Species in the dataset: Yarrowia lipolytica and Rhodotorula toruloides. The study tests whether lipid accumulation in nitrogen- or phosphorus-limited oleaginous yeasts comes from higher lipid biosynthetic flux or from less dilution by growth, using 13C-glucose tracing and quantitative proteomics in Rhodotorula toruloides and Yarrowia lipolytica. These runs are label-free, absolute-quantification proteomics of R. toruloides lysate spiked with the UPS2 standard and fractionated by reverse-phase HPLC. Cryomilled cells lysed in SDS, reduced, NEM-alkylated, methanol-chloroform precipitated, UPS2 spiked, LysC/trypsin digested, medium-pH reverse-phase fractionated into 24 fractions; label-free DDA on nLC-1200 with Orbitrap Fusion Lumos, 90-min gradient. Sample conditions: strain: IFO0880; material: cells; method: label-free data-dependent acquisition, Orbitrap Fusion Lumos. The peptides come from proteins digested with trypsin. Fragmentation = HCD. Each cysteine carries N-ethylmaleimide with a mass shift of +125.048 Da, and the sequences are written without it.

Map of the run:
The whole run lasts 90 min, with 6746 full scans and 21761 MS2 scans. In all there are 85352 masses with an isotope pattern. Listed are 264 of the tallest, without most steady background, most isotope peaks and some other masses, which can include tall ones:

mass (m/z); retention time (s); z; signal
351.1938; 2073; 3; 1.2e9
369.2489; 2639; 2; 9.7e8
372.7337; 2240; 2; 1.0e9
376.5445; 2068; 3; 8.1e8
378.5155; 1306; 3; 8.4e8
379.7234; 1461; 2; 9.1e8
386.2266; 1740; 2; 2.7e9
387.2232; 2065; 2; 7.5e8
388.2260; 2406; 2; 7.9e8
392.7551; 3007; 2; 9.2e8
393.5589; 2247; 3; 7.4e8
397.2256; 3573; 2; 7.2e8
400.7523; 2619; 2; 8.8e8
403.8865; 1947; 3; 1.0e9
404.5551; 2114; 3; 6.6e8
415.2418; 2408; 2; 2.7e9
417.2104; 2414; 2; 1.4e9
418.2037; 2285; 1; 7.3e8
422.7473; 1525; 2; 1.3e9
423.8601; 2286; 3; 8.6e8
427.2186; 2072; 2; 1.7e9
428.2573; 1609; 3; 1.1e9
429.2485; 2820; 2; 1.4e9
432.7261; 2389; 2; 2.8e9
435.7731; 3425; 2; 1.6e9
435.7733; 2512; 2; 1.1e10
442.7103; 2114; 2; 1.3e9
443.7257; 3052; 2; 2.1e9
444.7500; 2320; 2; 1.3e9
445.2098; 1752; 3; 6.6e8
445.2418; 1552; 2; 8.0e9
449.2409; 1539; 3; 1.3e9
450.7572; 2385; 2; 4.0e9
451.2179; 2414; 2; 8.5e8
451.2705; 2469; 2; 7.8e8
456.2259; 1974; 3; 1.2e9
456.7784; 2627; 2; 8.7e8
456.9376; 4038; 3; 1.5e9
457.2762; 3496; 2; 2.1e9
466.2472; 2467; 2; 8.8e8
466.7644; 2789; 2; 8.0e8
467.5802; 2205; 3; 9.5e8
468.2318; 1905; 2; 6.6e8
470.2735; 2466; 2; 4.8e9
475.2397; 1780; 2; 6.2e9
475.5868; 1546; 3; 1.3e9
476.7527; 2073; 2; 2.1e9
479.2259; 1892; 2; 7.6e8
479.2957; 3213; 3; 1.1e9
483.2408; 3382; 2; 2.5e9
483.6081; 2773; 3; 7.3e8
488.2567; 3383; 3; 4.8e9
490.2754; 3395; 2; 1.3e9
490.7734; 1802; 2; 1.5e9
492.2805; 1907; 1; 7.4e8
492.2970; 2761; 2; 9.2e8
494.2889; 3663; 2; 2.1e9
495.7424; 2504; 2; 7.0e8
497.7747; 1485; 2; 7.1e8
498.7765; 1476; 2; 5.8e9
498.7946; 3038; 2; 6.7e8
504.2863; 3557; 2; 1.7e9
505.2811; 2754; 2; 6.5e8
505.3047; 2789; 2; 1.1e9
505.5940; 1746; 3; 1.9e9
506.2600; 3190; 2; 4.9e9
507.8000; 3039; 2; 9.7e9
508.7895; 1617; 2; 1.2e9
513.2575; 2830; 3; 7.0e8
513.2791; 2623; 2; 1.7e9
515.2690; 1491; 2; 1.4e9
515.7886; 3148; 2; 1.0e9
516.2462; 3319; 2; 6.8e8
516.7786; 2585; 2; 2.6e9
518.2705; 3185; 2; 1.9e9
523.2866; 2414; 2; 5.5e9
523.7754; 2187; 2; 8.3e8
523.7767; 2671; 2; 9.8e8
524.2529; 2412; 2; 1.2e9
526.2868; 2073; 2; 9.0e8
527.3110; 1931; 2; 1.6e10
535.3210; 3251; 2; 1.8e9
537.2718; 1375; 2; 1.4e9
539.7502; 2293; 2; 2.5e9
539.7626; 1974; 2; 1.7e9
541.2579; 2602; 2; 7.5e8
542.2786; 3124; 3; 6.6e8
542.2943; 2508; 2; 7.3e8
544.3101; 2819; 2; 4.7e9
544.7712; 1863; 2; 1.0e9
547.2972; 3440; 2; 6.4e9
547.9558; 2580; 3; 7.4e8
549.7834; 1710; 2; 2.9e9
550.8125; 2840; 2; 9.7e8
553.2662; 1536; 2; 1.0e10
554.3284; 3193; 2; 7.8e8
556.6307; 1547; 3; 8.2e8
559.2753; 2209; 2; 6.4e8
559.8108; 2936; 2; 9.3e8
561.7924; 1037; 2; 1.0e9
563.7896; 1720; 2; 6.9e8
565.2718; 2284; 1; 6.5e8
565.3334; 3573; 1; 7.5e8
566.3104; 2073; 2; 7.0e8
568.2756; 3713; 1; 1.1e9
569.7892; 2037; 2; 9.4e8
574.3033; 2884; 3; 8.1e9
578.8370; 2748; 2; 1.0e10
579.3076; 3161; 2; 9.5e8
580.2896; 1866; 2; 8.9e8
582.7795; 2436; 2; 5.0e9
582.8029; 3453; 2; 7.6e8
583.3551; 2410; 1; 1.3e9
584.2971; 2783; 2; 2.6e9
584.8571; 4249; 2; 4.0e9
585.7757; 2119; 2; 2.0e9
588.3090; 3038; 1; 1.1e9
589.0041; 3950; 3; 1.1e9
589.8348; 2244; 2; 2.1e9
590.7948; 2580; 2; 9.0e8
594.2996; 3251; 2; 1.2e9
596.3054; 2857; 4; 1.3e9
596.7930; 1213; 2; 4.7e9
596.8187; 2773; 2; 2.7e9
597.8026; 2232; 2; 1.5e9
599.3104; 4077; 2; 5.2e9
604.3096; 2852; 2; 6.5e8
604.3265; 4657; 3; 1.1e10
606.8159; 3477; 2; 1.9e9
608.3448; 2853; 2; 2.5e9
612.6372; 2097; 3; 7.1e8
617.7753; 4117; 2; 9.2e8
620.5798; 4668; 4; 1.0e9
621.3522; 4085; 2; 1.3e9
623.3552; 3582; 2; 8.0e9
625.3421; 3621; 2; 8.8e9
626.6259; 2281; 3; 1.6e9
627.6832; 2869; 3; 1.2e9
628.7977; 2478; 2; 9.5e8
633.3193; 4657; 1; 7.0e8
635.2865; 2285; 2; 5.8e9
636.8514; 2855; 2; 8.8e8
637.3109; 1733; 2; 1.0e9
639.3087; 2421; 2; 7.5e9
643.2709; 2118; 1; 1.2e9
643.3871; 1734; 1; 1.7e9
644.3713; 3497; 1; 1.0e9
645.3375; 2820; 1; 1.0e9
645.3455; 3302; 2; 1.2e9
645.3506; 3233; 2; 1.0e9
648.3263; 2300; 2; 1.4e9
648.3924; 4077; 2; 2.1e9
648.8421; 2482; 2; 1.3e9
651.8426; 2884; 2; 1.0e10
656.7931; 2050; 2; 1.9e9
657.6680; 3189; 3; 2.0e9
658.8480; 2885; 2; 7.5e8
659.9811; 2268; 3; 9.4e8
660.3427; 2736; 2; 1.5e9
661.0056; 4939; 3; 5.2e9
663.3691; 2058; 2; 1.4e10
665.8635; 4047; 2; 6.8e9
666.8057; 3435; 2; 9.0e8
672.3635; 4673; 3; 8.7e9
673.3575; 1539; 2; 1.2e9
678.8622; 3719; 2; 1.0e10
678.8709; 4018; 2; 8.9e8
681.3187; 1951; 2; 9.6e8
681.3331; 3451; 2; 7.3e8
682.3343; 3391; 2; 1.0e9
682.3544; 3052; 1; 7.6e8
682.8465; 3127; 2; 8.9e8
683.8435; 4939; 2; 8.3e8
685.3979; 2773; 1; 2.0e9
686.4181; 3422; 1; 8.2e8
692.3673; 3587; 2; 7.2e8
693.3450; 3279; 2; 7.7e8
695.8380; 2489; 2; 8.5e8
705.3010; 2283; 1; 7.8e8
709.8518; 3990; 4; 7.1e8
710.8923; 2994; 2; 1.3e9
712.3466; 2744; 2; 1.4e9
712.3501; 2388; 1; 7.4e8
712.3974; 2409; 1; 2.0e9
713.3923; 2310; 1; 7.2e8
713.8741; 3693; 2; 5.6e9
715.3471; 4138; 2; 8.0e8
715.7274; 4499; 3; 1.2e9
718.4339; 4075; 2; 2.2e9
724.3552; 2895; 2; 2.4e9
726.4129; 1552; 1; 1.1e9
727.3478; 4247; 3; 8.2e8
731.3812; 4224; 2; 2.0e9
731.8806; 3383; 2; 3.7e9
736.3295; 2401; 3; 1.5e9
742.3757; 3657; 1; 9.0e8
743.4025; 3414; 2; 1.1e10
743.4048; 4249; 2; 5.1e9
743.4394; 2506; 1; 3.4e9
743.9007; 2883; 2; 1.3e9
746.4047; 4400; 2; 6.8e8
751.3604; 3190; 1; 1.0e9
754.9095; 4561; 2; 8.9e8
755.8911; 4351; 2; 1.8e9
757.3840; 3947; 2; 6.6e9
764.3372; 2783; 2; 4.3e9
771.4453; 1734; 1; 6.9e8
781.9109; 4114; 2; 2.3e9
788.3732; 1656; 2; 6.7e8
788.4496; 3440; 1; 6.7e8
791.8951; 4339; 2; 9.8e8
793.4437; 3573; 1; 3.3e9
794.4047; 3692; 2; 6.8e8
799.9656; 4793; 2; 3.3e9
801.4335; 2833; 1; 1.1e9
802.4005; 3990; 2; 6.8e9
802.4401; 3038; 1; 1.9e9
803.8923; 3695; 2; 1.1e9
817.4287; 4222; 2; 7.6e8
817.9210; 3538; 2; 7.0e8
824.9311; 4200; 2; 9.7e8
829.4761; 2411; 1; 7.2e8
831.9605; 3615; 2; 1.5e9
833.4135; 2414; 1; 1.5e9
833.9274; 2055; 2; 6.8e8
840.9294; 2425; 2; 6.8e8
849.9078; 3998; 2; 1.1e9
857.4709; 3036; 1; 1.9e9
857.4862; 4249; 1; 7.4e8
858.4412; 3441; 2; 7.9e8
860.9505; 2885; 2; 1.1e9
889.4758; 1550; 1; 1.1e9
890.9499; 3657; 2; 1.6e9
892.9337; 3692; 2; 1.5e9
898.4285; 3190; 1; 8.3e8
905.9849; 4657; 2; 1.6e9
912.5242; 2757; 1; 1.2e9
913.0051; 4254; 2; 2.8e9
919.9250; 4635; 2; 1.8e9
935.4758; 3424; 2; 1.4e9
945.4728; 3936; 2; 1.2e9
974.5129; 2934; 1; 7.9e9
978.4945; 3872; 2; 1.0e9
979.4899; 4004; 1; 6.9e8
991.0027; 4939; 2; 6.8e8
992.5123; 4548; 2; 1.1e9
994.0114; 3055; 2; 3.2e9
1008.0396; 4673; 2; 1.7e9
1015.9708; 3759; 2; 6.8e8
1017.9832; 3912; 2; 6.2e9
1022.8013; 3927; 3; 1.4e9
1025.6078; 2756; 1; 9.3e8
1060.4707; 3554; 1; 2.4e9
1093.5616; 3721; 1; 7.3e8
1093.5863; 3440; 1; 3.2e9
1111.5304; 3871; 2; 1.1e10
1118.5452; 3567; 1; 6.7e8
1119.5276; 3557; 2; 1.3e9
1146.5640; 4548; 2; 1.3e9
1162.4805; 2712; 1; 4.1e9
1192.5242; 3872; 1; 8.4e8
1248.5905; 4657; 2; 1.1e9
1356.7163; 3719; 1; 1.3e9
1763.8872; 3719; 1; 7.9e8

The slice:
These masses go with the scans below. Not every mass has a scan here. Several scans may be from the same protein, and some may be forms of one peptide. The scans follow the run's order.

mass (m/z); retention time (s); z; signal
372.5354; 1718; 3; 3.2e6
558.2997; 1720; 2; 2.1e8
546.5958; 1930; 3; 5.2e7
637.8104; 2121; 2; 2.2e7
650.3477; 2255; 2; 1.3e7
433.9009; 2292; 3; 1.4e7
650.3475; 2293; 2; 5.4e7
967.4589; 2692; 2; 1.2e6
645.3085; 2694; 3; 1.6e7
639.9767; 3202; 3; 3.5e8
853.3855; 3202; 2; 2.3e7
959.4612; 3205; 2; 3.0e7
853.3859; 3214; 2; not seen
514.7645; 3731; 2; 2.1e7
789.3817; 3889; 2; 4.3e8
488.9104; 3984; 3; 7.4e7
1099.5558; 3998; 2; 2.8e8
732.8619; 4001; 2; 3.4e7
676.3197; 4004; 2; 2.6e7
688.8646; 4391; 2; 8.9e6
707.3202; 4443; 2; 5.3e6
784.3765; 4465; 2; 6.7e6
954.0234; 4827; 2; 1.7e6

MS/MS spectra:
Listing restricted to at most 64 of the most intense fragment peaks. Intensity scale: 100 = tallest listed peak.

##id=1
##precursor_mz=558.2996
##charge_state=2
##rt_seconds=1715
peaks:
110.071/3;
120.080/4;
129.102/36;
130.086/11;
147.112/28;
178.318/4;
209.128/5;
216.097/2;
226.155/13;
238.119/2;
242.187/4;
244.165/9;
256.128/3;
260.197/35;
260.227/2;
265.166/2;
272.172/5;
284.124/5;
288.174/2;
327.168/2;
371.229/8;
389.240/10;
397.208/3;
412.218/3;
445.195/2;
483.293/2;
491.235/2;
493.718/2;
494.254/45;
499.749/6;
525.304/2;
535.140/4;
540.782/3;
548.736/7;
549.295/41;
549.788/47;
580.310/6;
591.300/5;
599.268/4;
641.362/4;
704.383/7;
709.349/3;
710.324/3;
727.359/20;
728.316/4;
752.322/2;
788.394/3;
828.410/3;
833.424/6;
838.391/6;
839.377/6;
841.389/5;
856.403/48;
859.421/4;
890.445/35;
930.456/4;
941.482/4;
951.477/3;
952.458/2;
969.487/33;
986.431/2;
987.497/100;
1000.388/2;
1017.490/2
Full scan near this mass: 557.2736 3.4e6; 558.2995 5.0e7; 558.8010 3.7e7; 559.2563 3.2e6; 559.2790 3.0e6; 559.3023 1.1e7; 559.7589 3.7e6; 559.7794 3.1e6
Identified fragments:
ion	m/z
y(1)-18	129.102
y(1)-17	130.086
y(1)	147.112
b(2)-17	209.128
b(2)	226.155
y(2)-18	242.187
y(2)	260.197
b(3)-18	265.166
int. PGE	284.124
y(3)-18	371.229
y(3)	389.240
int. PGEL	397.208
b(4)	412.218
int. ELSD	445.195
y(9)^2	494.254
b(5)	525.304
precursor-18^2	549.295
precursor-17^2	549.788
y(5)	591.300
int. PGELSD	599.268
y(6)	704.383
b(7)-18	709.349
b(7)	727.359
a(8)	828.410
y(7)	833.424
b(8)-18	838.391
b(8)-17	839.377
b(8)	856.403
y(8)	890.445
b(9)-18	951.477
b(9)-17	952.458
b(9)	969.487
y(9)	987.497
Best candidate: KPGELSDELK
Confidence: confident
Source protein: RHTO0S26e02190g1_1 (RHTO0S_26e02190g, A0A061BJ77)

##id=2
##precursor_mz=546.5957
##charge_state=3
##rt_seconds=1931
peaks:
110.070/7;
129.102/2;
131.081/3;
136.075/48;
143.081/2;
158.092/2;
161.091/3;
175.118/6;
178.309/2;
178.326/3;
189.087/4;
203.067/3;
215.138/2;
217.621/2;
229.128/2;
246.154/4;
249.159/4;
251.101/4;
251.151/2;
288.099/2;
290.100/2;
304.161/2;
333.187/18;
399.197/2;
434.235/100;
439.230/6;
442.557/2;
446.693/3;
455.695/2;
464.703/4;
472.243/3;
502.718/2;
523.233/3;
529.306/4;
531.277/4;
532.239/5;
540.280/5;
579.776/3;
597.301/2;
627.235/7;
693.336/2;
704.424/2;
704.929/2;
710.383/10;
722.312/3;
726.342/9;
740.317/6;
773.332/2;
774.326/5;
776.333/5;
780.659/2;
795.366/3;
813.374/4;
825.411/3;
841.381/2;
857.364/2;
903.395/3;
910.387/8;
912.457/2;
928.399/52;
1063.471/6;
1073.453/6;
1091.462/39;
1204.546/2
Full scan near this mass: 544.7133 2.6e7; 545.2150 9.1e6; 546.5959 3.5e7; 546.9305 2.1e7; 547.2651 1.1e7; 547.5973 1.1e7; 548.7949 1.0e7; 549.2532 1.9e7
Identified fragments:
ion	m/z
imm(H)	110.070
imm(Y)	136.075
y(1)-17	158.092
a(2)	161.091
y(1)	175.118
b(2)	189.087
int. SD	203.067
int. TI	215.138
y(4)^2	217.621
y(2)-17	229.128
y(2)	246.154
int. IH	251.151
y(3)	333.187
y(4)	434.235
b(4)	439.230
b(9)-18^2	455.695
b(9)^2	464.703
y(5)-18	529.306
b(5)	540.280
b(6)	597.301
y(6)	710.383
b(7)	726.342
b(8)-18	795.366
b(8)	813.374
y(7)	825.411
b(9)-18	910.387
b(9)	928.399
a(10)	1063.471
b(10)-18	1073.453
b(10)	1091.462
b(11)	1204.546
Best candidate: STIHTGESDYITSAR
Confidence: confident
Source protein: DEAD/DEAH box helicase (AAT19DRAFT_8680, A0A2T0AHZ2)

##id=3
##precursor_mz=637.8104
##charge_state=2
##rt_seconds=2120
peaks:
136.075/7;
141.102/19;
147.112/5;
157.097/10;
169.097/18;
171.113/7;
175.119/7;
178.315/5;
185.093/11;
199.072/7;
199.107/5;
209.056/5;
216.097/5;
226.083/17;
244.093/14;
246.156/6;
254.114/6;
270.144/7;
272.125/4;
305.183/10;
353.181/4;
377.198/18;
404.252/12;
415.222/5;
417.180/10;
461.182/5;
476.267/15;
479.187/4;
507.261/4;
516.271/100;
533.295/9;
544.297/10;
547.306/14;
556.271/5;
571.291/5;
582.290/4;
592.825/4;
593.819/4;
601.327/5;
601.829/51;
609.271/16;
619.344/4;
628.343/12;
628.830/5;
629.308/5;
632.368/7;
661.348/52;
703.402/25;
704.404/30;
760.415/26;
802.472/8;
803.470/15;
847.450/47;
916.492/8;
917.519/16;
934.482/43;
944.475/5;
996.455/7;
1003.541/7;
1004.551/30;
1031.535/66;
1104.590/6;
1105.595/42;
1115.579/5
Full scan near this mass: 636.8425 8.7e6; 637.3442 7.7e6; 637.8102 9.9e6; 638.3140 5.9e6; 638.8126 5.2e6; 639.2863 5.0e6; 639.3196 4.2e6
Identified fragments:
ion	m/z
int. PS-28	157.097
int. AV	171.113
y(1)	175.119
int. PS	185.093
a(2)	216.097
b(2)-18	226.083
b(2)	244.093
y(2)	246.156
int. PSS-18	254.114
int. PSS	272.125
y(3)	377.198
y(8)-18^2	415.222
y(4)	476.267
y(10)-18^2	507.261
y(10)^2	516.271
y(5)	547.306
int. PSSVNA	556.271
y(6)	661.348
y(7)	760.415
y(8)	847.450
y(9)	934.482
y(10)	1031.535
Best candidate: ENPSSVNAVMAR
Confidence: confident
Source protein: RRM domain-containing protein (AAT19DRAFT_10588, A0A2S9ZZ51)

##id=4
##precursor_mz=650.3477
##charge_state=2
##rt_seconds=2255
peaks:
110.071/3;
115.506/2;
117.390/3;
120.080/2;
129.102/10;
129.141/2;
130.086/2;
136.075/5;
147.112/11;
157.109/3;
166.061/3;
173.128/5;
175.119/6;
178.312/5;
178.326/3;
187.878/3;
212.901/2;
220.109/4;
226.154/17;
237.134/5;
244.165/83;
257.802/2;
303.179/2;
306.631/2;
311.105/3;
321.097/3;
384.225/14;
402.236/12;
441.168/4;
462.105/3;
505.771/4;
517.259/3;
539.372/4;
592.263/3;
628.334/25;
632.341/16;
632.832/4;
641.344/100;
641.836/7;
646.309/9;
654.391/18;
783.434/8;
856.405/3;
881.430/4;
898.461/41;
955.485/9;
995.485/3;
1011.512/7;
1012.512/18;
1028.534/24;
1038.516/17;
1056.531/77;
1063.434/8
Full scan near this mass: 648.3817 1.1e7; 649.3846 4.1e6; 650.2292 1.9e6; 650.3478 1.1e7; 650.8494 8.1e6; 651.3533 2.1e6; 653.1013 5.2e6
Identified fragments:
ion	m/z
y(1)-18	129.102
y(1)-17	130.086
y(1)	147.112
y(2)-18	226.154
y(2)	244.165
y(4)-18	384.225
y(4)	402.236
y(5)	517.259
b(5)	539.372
precursor-18^2	641.344
precursor-17^2	641.836
y(6)	646.309
b(6)	654.391
b(7)	783.434
y(8)-18	856.405
b(8)-17	881.430
b(8)	898.461
b(9)	955.485
a(10)	1028.534
b(10)-18	1038.516
b(10)	1056.531
Best candidate: RVGLLDEDGTPK
Confidence: confident
Source protein: DEAD/DEAH box helicase (AAT19DRAFT_8680, A0A2T0AHZ2) (or a close relative)

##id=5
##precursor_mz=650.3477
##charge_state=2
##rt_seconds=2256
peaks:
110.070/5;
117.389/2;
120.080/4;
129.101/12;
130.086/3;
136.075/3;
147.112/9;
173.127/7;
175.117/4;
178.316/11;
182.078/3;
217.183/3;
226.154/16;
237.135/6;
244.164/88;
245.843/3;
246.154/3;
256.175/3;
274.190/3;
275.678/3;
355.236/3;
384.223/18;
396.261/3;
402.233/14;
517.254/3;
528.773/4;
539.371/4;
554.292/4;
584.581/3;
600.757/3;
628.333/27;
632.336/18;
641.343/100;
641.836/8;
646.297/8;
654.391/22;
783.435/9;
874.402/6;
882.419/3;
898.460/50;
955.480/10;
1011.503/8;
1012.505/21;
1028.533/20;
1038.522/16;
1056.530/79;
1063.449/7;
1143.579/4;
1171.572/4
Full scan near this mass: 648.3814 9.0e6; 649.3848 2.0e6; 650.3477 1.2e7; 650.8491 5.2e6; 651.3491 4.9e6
The same precursor as scan 4 and at about the same time. Shared peaks include scan 4's b(8), b(9), b(10), y(1), y(2), y(4), y(5) and y(6).
Identified fragments:
ion	m/z
y(1)-18	129.101
y(1)-17	130.086
y(1)	147.112
y(2)-18	226.154
y(2)	244.164
b(2)	256.175
y(4)-18	384.223
y(4)	402.233
y(5)	517.254
b(10)^2	528.773
b(5)	539.371
precursor-18^2	641.343
precursor-17^2	641.836
y(6)	646.297
b(6)	654.391
b(7)	783.435
y(8)	874.402
b(8)	898.460
b(9)	955.480
a(10)	1028.533
b(10)-18	1038.522
b(10)	1056.530
y(11)	1143.579
Best candidate: RVGLLDEDGTPK
Confidence: confident
Source protein: DEAD/DEAH box helicase (AAT19DRAFT_8680, A0A2T0AHZ2) (or a close relative)

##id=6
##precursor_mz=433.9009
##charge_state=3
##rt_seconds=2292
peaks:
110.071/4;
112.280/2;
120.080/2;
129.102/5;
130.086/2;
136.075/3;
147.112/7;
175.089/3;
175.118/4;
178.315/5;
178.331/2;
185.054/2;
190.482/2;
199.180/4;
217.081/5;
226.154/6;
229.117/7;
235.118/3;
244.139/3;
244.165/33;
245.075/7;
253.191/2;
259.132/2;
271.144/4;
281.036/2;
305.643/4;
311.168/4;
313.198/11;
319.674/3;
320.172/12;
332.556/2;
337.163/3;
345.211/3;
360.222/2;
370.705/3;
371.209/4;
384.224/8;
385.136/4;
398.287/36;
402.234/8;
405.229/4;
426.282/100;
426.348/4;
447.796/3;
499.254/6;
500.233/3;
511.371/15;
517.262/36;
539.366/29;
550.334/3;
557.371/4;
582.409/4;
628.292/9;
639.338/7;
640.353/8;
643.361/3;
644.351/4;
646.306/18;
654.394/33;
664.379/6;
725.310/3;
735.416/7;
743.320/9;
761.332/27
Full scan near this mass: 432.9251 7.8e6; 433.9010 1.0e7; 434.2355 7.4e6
The same neutral mass as scan 4, in a different charge state. The peaks in common include scan 4's b(5), b(6), y(1), y(2), y(4), y(5) and y(6).
Identified fragments:
ion	m/z
b(2)-17^2	120.080
y(1)-18	129.102
y(1)-17	130.086
y(1)	147.112
int. DE-28	217.081
y(2)-18	226.154
int. LD	229.117
y(2)	244.165
int. DE	245.075
y(5)^2	259.132
b(3)	313.198
y(3)	345.211
y(4)-18	384.224
a(4)	398.287
y(4)	402.234
b(4)	426.282
y(5)-18	499.254
y(5)-17	500.233
a(5)	511.371
y(5)	517.262
b(5)	539.366
y(6)-18	628.292
y(6)	646.306
b(6)	654.394
y(7)-18	743.320
y(7)	761.332
Best candidate: RVGLLDEDGTPK
Confidence: confident
Source protein: DEAD/DEAH box helicase (AAT19DRAFT_8680, A0A2T0AHZ2) (or a close relative)

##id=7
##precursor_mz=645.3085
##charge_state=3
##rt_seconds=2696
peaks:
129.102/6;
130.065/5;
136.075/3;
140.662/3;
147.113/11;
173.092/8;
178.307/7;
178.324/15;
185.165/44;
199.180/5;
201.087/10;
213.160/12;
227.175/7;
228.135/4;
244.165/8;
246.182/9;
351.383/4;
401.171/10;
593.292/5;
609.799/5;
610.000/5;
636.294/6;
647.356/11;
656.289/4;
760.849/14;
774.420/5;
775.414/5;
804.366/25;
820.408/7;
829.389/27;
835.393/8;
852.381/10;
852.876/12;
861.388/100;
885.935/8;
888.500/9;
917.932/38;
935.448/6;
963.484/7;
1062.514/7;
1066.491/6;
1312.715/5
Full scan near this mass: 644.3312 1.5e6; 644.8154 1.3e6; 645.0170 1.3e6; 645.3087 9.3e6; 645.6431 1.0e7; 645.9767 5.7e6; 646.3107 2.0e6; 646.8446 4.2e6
Identified fragments:
ion	m/z
y(1)-18	129.102
imm(Y)	136.075
y(1)	147.113
a(2)	185.165
b(2)	213.160
int. LN	228.135
y(2)	246.182
y(13)^2	760.849
y(14)^2	804.366
y(15)-64^2	829.389
y(15)-18^2	852.381
y(15)-17^2	852.876
y(15)^2	861.388
y(16)-64^2	885.935
y(16)^2	917.932
y(8)	935.448
y(9)	1066.491
Best candidate: VLNSGPHYMDGQM(ox)LEVK
Confidence: fairly confident
Source protein: RRM domain-containing protein (AAT19DRAFT_10588, A0A2S9ZZ51)

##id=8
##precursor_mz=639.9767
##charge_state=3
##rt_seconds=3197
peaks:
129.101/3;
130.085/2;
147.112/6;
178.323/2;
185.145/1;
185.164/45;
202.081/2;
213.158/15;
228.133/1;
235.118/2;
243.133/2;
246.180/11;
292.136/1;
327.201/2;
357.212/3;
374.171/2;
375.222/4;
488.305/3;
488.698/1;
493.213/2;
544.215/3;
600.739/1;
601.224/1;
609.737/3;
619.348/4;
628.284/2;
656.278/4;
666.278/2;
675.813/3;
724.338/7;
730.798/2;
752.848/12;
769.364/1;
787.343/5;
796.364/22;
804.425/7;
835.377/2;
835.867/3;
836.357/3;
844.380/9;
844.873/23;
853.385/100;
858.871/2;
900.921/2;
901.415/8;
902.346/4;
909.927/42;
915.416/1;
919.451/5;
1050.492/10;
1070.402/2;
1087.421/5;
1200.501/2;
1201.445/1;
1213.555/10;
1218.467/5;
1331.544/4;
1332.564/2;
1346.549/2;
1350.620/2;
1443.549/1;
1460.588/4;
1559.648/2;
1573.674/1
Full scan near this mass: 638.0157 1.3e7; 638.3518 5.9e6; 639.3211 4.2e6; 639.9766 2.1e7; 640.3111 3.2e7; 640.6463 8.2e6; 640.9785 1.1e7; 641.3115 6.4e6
Against scan 7, this peptide measures about 16.00 Da lighter. Shared peaks include scan 7's b(2), y(1) and y(2). Moved by the same mass, divided by the ion's charge: scan 7's y(8) to 919.451, y(9) to 1050.492, y(13)^2 to 752.848, y(14)^2 to 796.364, y(15)^2 to 853.385.
Identified fragments:
ion	m/z
y(1)-18	129.101
y(1)-17	130.085
y(1)	147.112
a(2)	185.164
int. NS	202.081
b(2)	213.158
int. LN	228.133
int. PH	235.118
int. LE	243.133
y(2)	246.180
b(3)	327.201
y(3)-18	357.212
int. MLE	374.171
y(3)	375.222
y(4)	488.305
y(5)	619.348
y(11)^2	675.813
y(12)^2	724.338
y(13)^2	752.848
y(14)^2	796.364
y(7)	804.425
y(15)-18^2	844.380
y(15)-17^2	844.873
y(15)^2	853.385
y(16)-18^2	900.921
y(16)-17^2	901.415
y(16)^2	909.927
y(8)	919.451
y(9)	1050.492
y(10)	1213.555
y(11)	1350.620
Best candidate: VLNSGPHYMDGQMLEVK
Confidence: confident
Source protein: RRM domain-containing protein (AAT19DRAFT_10588, A0A2S9ZZ51)

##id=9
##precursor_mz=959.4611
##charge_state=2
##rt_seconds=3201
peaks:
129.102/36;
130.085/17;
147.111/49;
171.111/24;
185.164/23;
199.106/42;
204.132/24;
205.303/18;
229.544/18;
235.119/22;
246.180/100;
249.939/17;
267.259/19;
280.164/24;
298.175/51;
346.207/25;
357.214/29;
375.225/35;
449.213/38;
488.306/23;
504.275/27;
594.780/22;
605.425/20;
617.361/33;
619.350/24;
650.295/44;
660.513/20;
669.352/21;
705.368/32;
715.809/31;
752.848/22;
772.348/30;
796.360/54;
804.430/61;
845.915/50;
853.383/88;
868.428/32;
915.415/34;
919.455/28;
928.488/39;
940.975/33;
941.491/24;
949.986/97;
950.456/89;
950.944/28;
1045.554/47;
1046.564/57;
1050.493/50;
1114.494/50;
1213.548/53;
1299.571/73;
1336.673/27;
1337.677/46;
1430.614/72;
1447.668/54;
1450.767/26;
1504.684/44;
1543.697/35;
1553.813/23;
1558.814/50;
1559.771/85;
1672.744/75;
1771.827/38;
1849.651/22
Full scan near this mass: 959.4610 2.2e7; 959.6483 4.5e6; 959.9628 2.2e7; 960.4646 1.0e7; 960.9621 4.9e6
The same neutral mass as scan 8, at another charge and at about the same time. The peaks in common include scan 8's y(5), y(7), y(8), y(9), y(10), y(13)^2, y(14)^2 and y(15)^2.
Identified fragments:
ion	m/z
y(1)-18	129.102
y(1)-17	130.085
y(1)	147.111
a(2)	185.164
int. PH	235.119
y(2)	246.180
y(3)-18	357.214
y(3)	375.225
y(4)	488.306
y(5)	619.350
b(12)^2	650.295
b(7)	705.368
b(13)^2	715.809
y(13)^2	752.848
b(14)^2	772.348
y(14)^2	796.360
y(7)	804.430
y(15)^2	853.383
b(8)	868.428
y(8)	919.455
precursor-18^2	950.456
precursor-17^2	950.944
y(9)	1050.493
b(10)	1114.494
y(10)	1213.548
b(12)	1299.571
b(13)	1430.614
y(12)	1447.668
y(13)	1504.684
b(14)	1543.697
b(15)	1672.744
b(16)	1771.827
Best candidate: VLNSGPHYMDGQMLEVK
Confidence: confident
Source protein: RRM domain-containing protein (AAT19DRAFT_10588, A0A2S9ZZ51)

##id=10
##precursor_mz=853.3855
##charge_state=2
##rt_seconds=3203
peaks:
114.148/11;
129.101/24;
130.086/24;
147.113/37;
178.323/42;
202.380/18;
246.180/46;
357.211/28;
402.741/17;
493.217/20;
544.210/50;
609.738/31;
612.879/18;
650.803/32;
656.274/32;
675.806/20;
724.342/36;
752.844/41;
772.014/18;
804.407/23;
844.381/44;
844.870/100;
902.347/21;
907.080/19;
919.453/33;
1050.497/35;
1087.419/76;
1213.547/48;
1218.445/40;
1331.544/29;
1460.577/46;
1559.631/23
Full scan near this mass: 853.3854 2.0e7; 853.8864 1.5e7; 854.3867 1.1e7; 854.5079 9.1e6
Relative to scan 9, this peptide measures about 212.15 Da lighter. Shared peaks include that scan's y(1), y(2), y(8), y(9), y(10) and y(13)^2. Moved by the same mass, divided by the ion's charge: scan 9's b(7) to 493.217 (b(5) here), b(8) to 656.274 (b(6) here), b(10) to 902.347 (b(8) here), b(12) to 1087.419 (b(10) here), b(12)^2 to 544.210 (b(10)^2 here).
Identified fragments:
ion	m/z
y(1)-18	129.101
y(1)-17	130.086
y(1)	147.113
y(2)	246.180
y(3)-18	357.211
b(5)	493.217
b(10)^2	544.210
b(11)^2	609.738
b(6)	656.274
y(11)^2	675.806
y(12)^2	724.342
y(13)^2	752.844
precursor-18^2	844.381
precursor-17^2	844.870
b(8)	902.347
y(8)	919.453
y(9)	1050.497
b(10)	1087.419
y(10)	1213.547
b(11)	1218.445
b(12)	1331.544
b(13)	1460.577
b(14)	1559.631
Best candidate: NSGPHYMDGQMLEVK
Confidence: confident
Source protein: RRM domain-containing protein (AAT19DRAFT_10588, A0A2S9ZZ51)

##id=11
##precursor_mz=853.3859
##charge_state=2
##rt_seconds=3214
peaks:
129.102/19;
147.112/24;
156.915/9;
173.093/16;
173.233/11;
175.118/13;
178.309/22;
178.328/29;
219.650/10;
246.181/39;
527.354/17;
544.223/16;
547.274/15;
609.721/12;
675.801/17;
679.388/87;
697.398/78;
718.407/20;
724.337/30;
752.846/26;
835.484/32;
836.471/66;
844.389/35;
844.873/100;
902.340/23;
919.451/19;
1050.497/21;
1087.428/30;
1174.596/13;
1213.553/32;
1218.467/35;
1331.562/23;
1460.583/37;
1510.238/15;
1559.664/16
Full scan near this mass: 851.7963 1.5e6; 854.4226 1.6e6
Same precursor as scan 10 and at about the same time. Recurring here: that scan's y(1), y(2), y(8), y(9), y(10), y(11)^2, y(12)^2 and y(13)^2.
Identified fragments:
ion	m/z
y(1)-18	129.102
y(1)	147.112
y(2)	246.181
b(10)^2	544.223
y(11)^2	675.801
y(12)^2	724.337
y(13)^2	752.846
precursor-18^2	844.389
precursor-17^2	844.873
b(8)	902.340
y(8)	919.451
y(9)	1050.497
b(10)	1087.428
y(10)	1213.553
b(11)	1218.467
b(12)	1331.562
b(13)	1460.583
b(14)	1559.664
Best candidate: NSGPHYMDGQMLEVK
Confidence: confident
Source protein: RRM domain-containing protein (AAT19DRAFT_10588, A0A2S9ZZ51)

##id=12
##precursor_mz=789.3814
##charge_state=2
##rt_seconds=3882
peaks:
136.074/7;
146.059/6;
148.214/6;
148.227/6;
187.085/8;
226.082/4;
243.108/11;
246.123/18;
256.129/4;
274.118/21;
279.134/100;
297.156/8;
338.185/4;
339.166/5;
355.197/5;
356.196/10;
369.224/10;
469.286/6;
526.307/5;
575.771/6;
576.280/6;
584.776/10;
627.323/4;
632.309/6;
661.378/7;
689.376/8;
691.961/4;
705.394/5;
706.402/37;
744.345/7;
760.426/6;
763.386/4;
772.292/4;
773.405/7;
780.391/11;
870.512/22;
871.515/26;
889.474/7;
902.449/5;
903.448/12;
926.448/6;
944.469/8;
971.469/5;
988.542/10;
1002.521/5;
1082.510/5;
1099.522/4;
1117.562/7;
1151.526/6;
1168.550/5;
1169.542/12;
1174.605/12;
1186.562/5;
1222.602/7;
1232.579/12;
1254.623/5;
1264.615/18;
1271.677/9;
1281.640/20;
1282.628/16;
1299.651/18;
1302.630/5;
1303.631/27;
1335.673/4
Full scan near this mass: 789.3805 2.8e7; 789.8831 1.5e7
Identified fragments:
ion	m/z
imm(Y)	136.074
b(2)-17	226.082
b(2)	243.108
y(2)	279.134
b(3)-18	338.185
b(3)-17	339.166
b(3)	356.196
b(10)-18^2	584.776
precursor-18^2	780.391
y(8)	944.469
b(8)	971.469
b(9)-17	1082.510
b(9)	1099.522
b(10)-18	1168.550
b(10)-17	1169.542
b(10)	1186.562
y(10)	1222.602
b(11)-18	1281.640
b(11)-17	1282.628
b(11)	1299.651
y(11)	1335.673
Best candidate: QNLYDTVHQSLPY
Confidence: confident
Source protein: DEAD/DEAH box helicase (AAT19DRAFT_8680, A0A2T0AHZ2)

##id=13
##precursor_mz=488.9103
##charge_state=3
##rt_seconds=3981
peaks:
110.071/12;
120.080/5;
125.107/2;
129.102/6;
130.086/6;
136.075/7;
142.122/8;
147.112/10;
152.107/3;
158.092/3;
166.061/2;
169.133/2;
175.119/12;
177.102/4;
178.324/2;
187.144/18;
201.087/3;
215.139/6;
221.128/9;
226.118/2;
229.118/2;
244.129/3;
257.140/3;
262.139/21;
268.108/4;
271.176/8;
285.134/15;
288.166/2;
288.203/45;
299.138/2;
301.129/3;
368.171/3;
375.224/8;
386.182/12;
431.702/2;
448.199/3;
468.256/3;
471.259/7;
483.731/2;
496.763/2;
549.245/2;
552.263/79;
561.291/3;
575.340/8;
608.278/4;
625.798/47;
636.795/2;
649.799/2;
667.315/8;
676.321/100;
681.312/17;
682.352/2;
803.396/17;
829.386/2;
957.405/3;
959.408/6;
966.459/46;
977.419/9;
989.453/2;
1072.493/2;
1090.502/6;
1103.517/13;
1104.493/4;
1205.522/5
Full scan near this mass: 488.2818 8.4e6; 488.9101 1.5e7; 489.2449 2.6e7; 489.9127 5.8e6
Identified fragments:
ion	m/z
imm(H)	110.071
imm(F)	120.080
y(1)-18	129.102
y(1)-17	130.086
imm(Y)	136.075
y(1)	147.112
a(2)	187.144
b(2)	215.139
int. ID	229.118
y(2)-18	244.129
int. FH-28	257.140
y(2)	262.139
int. FH	285.134
int. HY	301.129
int. TFH-18	368.171
y(3)	375.224
int. TFH	386.182
int. FHY	448.199
y(7)^2	483.731
int. TFHY	549.245
y(8)^2	552.263
y(5)	575.340
y(9)^2	625.798
y(10)-18^2	667.315
y(10)^2	676.321
y(6)	803.396
b(7)-18	959.408
y(7)	966.459
b(7)	977.419
b(8)-18	1072.493
b(8)	1090.502
y(8)	1103.517
Best candidate: LTFHYCSLIDK
Confidence: confident
Source protein: DEAD/DEAH box helicase (AAT19DRAFT_8680, A0A2T0AHZ2)

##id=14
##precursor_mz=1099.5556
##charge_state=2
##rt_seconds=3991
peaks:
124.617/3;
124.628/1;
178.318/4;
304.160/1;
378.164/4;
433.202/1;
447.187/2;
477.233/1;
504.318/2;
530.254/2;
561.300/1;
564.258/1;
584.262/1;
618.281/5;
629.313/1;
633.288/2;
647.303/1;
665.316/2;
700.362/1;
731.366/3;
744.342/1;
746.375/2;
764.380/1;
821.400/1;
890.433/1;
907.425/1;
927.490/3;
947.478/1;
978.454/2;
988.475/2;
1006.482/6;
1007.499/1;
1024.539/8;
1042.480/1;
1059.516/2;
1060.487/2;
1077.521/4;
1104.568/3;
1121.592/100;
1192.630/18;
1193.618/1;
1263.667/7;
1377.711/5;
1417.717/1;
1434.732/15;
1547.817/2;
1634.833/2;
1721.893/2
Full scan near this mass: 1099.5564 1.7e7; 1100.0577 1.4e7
Identified fragments:
ion	m/z
y(2)	304.160
b(3)	378.164
y(3)	433.202
b(4)	477.233
int. PPPVL	504.318
y(10)^2	561.300
b(5)	564.258
y(5)	618.281
b(6)-18	633.288
y(6)	731.366
b(7)-18	746.375
b(7)	764.380
b(8)	821.400
y(8)	927.490
b(10)-18	988.475
b(10)	1006.482
y(9)	1024.539
b(11)-18	1059.516
b(11)-17	1060.487
b(11)	1077.521
y(10)-17	1104.568
y(10)	1121.592
y(11)	1192.630
y(12)	1263.667
y(13)	1377.711
y(14)-17	1417.717
y(14)	1434.732
y(15)	1547.817
y(16)	1634.833
y(17)	1721.893
Best candidate: VYDVSSLGNAAPPPVLGQEER
Confidence: confident
Source protein: RHTO0S26e02190g1_1 (RHTO0S_26e02190g, A0A061BJ77)

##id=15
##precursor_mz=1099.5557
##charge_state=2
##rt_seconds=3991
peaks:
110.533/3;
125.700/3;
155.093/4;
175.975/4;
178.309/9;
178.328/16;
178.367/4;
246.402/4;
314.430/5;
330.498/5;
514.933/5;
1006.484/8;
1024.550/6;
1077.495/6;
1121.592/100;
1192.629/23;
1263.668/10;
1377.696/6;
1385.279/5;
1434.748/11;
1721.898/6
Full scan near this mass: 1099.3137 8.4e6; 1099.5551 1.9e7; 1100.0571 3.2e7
Same precursor as scan 14 and at about the same time. The peaks in common include scan 14's b(10), y(9), y(10), y(11), y(12), y(13), y(14) and y(17).
Identified fragments:
ion	m/z
b(10)	1006.484
y(9)	1024.550
y(10)	1121.592
y(11)	1192.629
y(12)	1263.668
y(13)	1377.696
y(14)	1434.748
y(17)	1721.898
Best candidate: VYDVSSLGNAAPPPVLGQEER
Confidence: fairly confident
Source protein: RHTO0S26e02190g1_1 (RHTO0S_26e02190g, A0A061BJ77)

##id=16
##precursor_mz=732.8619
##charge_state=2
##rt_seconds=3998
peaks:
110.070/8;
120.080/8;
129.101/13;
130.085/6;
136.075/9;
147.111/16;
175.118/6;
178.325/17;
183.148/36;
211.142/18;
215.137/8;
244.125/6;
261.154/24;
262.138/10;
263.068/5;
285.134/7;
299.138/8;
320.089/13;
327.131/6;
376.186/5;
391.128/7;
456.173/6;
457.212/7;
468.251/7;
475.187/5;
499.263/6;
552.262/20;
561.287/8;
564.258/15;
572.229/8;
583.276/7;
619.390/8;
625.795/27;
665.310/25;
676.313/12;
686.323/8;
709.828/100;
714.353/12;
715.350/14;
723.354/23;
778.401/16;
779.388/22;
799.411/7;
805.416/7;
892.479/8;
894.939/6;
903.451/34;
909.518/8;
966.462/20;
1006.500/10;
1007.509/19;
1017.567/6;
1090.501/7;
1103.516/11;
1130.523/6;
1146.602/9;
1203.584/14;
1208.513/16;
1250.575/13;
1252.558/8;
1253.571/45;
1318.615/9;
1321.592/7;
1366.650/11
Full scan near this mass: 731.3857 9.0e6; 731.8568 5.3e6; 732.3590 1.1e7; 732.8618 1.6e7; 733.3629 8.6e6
Same neutral mass as scan 13, at another charge and at about the same time. The peaks in common include scan 13's b(8), y(1), y(2), y(7), y(8), y(8)^2, y(9)^2 and y(10)^2.
Identified fragments:
ion	m/z
imm(H)	110.070
imm(F)	120.080
y(1)-18	129.101
y(1)-17	130.085
imm(Y)	136.075
y(1)	147.111
b(2)	215.137
y(2)-18	244.125
y(2)	262.138
b(4)	499.263
y(8)^2	552.262
y(9)^2	625.795
y(10)^2	676.313
y(7)	966.462
b(8)	1090.501
y(8)	1103.516
b(9)	1203.584
y(9)	1250.575
b(10)	1318.615
Best candidate: LTFHYCSLIDK
Confidence: confident
Source protein: DEAD/DEAH box helicase (AAT19DRAFT_8680, A0A2T0AHZ2)
Further peaks fit a co-eluting peptide: DM(ox)GAPYADNVELVSFHSISK, 3+, precursor 732.68. Ions: b(2) 263.068, b(3) 320.089, b(4) 391.128, y(7) 805.416, y(9) 1017.567

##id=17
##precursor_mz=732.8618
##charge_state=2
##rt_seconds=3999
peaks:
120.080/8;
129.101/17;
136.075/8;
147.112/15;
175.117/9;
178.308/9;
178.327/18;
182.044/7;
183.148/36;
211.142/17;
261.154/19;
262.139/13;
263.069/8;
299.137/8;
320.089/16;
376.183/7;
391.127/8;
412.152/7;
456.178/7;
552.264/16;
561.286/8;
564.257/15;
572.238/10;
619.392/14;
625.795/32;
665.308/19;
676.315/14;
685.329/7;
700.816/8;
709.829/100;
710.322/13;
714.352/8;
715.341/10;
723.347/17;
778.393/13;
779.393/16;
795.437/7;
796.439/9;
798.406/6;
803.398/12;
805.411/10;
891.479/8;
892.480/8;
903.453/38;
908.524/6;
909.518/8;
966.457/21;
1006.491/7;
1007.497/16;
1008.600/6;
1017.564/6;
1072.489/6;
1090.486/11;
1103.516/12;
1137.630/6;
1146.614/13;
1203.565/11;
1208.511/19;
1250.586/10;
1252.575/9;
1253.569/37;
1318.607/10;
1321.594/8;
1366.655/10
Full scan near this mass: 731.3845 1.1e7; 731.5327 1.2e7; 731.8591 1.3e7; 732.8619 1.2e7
Same neutral mass as scan 13, in a different charge state and at about the same time. Shared peaks include that scan's y(1), y(2), y(6), y(7), y(8), y(8)^2, y(9)^2 and y(10)^2.
Identified fragments:
ion	m/z
imm(F)	120.080
y(1)-18	129.101
imm(Y)	136.075
y(1)	147.112
y(2)	262.139
y(8)^2	552.264
y(9)^2	625.795
y(10)^2	676.315
y(6)	803.398
y(7)	966.457
b(8)-18	1072.489
b(8)	1090.486
y(8)	1103.516
b(9)	1203.565
y(9)	1250.586
b(10)	1318.607
Best candidate: LTFHYCSLIDK
Confidence: confident
Source protein: DEAD/DEAH box helicase (AAT19DRAFT_8680, A0A2T0AHZ2)
Further peaks fit a co-eluting peptide: DM(ox)GAPYADNVELVSFHSISK, 3+, precursor 732.68. Ions: b(2) 263.069, b(3) 320.089, b(4) 391.127, y(9) 1017.564, y(10) 1146.614

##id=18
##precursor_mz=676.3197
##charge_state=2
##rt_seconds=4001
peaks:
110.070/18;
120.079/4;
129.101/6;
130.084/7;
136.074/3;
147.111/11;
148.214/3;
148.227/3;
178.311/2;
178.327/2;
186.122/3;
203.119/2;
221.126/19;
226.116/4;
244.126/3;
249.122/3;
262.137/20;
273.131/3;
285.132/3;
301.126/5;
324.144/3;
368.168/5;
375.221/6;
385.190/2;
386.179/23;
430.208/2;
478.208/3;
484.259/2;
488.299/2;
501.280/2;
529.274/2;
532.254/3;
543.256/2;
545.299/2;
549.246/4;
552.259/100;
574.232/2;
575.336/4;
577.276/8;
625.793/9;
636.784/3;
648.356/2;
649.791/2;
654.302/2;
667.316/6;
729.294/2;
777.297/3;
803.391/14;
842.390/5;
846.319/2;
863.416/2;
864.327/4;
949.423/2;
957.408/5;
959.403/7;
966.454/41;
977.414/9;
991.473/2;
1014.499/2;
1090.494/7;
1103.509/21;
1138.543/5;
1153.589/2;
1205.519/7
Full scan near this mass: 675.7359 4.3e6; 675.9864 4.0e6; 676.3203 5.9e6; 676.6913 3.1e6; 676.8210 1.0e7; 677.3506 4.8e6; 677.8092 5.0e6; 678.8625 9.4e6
Compared with scan 17, this peptide measures about 113.08 Da lighter. Recurring here: that scan's y(1), y(2), y(6), y(7), y(8), y(8)^2 and y(9)^2. Moved by the same mass: that scan's b(8) to 977.414 (b(7) here), b(9) to 1090.494 (b(8) here), b(10) to 1205.519 (b(9) here).
Identified fragments:
ion	m/z
imm(H)	110.070
imm(F)	120.079
y(1)-18	129.101
y(1)-17	130.084
imm(Y)	136.074
y(1)	147.111
a(2)	221.126
y(2)-18	244.126
b(2)	249.122
y(2)	262.137
int. HY-28	273.131
int. FH	285.132
int. HY	301.126
b(3)-18	368.168
y(3)	375.221
b(3)	386.179
y(4)	488.299
y(8)-18^2	543.256
b(4)	549.246
y(8)^2	552.259
y(5)	575.336
y(9)^2	625.793
precursor-18^2	667.316
b(5)	777.297
y(6)	803.391
b(6)-18	846.319
b(6)	864.327
y(7)-17	949.423
b(7)-18	959.403
y(7)	966.454
b(7)	977.414
b(8)	1090.494
y(8)	1103.509
b(9)	1205.519
Best candidate: TFHYCSLIDK
Confidence: confident
Source protein: DEAD/DEAH box helicase (AAT19DRAFT_8680, A0A2T0AHZ2)

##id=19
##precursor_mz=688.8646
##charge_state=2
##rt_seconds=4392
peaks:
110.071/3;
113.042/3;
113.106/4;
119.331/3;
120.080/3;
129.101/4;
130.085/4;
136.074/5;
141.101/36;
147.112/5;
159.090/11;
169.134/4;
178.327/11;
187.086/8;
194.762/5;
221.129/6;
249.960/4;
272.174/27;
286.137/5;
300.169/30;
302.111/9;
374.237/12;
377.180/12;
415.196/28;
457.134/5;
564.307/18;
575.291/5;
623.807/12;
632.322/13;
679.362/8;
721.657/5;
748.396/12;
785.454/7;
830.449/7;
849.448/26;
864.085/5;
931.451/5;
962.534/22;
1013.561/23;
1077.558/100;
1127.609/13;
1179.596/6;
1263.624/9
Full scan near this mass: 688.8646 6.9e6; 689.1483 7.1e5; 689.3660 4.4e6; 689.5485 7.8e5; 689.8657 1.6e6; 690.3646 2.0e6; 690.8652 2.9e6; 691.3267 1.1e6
Identified fragments:
ion	m/z
y(1)-18	129.101
y(1)-17	130.085
y(1)	147.112
imm(W)	159.090
a(2)	272.174
b(2)	300.169
int. WD	302.111
y(3)	374.237
b(3)	415.196
y(10)-17^2	623.807
y(10)^2	632.322
y(6)	748.396
y(7)-64	785.454
y(7)	849.448
y(8)	962.534
y(9)-64	1013.561
y(9)	1077.558
y(10)	1263.624
Best candidate: IWDLTM(ox)NINLK
Confidence: confident
Source protein: RHTO0S08e03356g1_1 (RHTO0S_08e03356g, A0A061B1D5)

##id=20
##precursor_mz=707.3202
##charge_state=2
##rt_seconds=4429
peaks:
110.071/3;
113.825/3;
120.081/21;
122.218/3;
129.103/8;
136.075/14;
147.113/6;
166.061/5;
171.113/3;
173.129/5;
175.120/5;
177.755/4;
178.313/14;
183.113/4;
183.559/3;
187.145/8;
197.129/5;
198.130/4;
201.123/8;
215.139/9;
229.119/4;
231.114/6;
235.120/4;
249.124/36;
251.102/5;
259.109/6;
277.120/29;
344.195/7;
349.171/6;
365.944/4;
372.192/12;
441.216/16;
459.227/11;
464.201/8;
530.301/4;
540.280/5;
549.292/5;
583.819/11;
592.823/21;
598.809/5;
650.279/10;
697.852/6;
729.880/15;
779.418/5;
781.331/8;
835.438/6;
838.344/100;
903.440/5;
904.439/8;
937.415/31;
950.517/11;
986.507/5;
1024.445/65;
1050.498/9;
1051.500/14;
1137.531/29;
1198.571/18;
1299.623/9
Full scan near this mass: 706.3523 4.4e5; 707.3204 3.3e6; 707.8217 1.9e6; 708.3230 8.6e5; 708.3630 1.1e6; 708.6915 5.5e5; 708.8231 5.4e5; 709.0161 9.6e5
Identified fragments:
ion	m/z
imm(F)	120.081
y(1)-18	129.103
y(1)	147.113
int. LS-28	173.129
int. LS-18	183.113
int. LS	201.123
a(2)	249.124
b(2)-18	259.109
b(2)	277.120
y(3)	349.171
b(3)-18	372.192
b(4)-18	459.227
y(4)	464.201
y(5)	650.279
y(6)	781.331
y(7)	838.344
y(8)	937.415
y(9)	1024.445
y(10)	1137.531
Best candidate: EFLSVGMWDSDK
Confidence: confident
Source protein: RHTO0S01e15786g1_1 (RHTO0S_01e15786g, A0A061ALF3)

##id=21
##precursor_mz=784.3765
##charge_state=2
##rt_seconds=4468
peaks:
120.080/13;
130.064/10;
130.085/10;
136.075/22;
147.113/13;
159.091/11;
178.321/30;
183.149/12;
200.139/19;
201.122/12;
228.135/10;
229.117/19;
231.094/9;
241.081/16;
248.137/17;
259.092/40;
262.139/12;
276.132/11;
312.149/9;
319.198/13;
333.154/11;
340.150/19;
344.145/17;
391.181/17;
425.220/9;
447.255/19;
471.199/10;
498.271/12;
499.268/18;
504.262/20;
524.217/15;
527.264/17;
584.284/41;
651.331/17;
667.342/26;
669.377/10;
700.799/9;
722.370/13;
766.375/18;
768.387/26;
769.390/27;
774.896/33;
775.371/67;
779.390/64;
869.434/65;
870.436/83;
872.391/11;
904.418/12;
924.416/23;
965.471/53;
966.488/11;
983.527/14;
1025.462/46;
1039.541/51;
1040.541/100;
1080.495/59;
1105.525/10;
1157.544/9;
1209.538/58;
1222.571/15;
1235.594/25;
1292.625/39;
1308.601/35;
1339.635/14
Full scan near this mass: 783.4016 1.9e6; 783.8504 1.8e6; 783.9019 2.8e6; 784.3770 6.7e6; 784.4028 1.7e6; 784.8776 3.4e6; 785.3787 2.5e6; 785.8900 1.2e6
Identified fragments:
ion	m/z
imm(F)	120.080
y(1)-17	130.085
y(1)	147.113
a(2)	248.137
y(2)	262.139
b(2)	276.132
b(3)	333.154
y(4)	524.217
precursor-18^2	775.371
y(8)	924.416
y(9)	1025.462
b(11)-18	1157.544
y(11)	1235.594
y(12)	1292.625
Best candidate: QFGPITDATLMMDK
Confidence: confident
Source protein: RRM domain-containing protein (AAT19DRAFT_10588, A0A2S9ZZ51)

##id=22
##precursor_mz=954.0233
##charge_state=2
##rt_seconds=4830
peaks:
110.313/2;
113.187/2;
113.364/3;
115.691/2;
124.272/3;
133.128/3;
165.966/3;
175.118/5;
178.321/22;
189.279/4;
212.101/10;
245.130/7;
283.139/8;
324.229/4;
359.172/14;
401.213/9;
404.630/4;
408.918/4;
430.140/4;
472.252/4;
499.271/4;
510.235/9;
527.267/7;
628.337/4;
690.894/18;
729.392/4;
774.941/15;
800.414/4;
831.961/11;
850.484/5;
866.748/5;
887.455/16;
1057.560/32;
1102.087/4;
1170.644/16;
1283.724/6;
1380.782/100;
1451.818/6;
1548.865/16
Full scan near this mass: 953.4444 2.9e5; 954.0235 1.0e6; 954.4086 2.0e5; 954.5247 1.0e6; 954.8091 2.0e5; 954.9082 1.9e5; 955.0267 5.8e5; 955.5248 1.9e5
Identified fragments:
ion	m/z
y(1)	175.118
int. NP	212.101
b(2)	245.130
int. NPA	283.139
int. PII	324.229
b(3)	359.172
y(3)	401.213
y(4)	472.252
a(5)	499.271
b(5)-17	510.235
b(5)	527.267
y(6)	628.337
y(14)^2	690.894
y(7)	729.392
y(16)^2	774.941
y(8)	800.414
y(17)^2	831.961
b(8)	850.484
y(9)	887.455
y(11)	1057.560
y(12)	1170.644
y(13)	1283.724
y(14)	1380.782
y(15)	1451.818
y(16)	1548.865
Best candidate: LMNPAPIIGLSATVGAPER
Confidence: confident
Source protein: DEAD/DEAH box helicase (AAT19DRAFT_8680, A0A2T0AHZ2)

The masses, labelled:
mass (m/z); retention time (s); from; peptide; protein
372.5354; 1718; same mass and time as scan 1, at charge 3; KPGELSDELK; RHTO0S26e02190g1_1 (A0A061BJ77)
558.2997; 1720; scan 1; KPGELSDELK; RHTO0S26e02190g1_1 (A0A061BJ77)
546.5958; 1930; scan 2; STIHTGESDYITSAR; DEAD/DEAH box helicase (A0A2T0AHZ2)
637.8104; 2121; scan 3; ENPSSVNAVMAR; RRM domain-containing protein (A0A2S9ZZ51)
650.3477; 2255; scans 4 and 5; RVGLLDEDGTPK; DEAD/DEAH box helicase (A0A2T0AHZ2) (or a close relative)
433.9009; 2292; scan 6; RVGLLDEDGTPK; DEAD/DEAH box helicase (A0A2T0AHZ2) (or a close relative)
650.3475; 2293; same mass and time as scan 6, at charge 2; RVGLLDEDGTPK; DEAD/DEAH box helicase (A0A2T0AHZ2) (or a close relative)
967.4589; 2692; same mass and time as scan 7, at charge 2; VLNSGPHYMDGQM(ox)LEVK; RRM domain-containing protein (A0A2S9ZZ51)
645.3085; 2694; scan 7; VLNSGPHYMDGQM(ox)LEVK; RRM domain-containing protein (A0A2S9ZZ51)
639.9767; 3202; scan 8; VLNSGPHYMDGQMLEVK; RRM domain-containing protein (A0A2S9ZZ51)
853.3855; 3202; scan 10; NSGPHYMDGQMLEVK; RRM domain-containing protein (A0A2S9ZZ51)
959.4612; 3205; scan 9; VLNSGPHYMDGQMLEVK; RRM domain-containing protein (A0A2S9ZZ51)
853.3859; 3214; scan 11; NSGPHYMDGQMLEVK; RRM domain-containing protein (A0A2S9ZZ51)
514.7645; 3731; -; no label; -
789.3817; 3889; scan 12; QNLYDTVHQSLPY; DEAD/DEAH box helicase (A0A2T0AHZ2)
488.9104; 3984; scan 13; LTFHYCSLIDK; DEAD/DEAH box helicase (A0A2T0AHZ2)
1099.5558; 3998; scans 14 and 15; VYDVSSLGNAAPPPVLGQEER; RHTO0S26e02190g1_1 (A0A061BJ77)
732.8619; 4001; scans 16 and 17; LTFHYCSLIDK; DEAD/DEAH box helicase (A0A2T0AHZ2)
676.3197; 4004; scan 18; TFHYCSLIDK; DEAD/DEAH box helicase (A0A2T0AHZ2)
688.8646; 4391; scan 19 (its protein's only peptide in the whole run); IWDLTM(ox)NINLK; RHTO0S08e03356g1_1 (A0A061B1D5) (rests on one peptide)
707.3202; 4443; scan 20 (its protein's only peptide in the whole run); EFLSVGMWDSDK; RHTO0S01e15786g1_1 (A0A061ALF3) (rests on one peptide)
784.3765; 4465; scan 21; QFGPITDATLMMDK; RRM domain-containing protein (A0A2S9ZZ51)
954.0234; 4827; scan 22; LMNPAPIIGLSATVGAPER; DEAD/DEAH box helicase (A0A2T0AHZ2)

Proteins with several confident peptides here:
- Scans 1, 14 and 15: 2 peptides of RHTO0S26e02190g1_1 (RHTO0S_26e02190g, A0A061BJ77). These scans cover residues 292-301 and 492-512 of its 585 residues.
- Scans 2, 4, 5, 6, 12, 13, 16, 17, 18 and 22: 6 peptides of DEAD/DEAH box helicase (AAT19DRAFT_8680, A0A2T0AHZ2). These scans cover residues 248-262, 327-339, 937-947, 1135-1153 and 1639-1650 of its 1970 residues. 1 of the peptides could also come from a close relative.
- Scans 3, 7, 8, 9, 10, 11 and 21: 4 peptides of RRM domain-containing protein (AAT19DRAFT_10588, A0A2S9ZZ51). These scans cover residues 169-180, 226-239 and 261-277 of its 542 residues.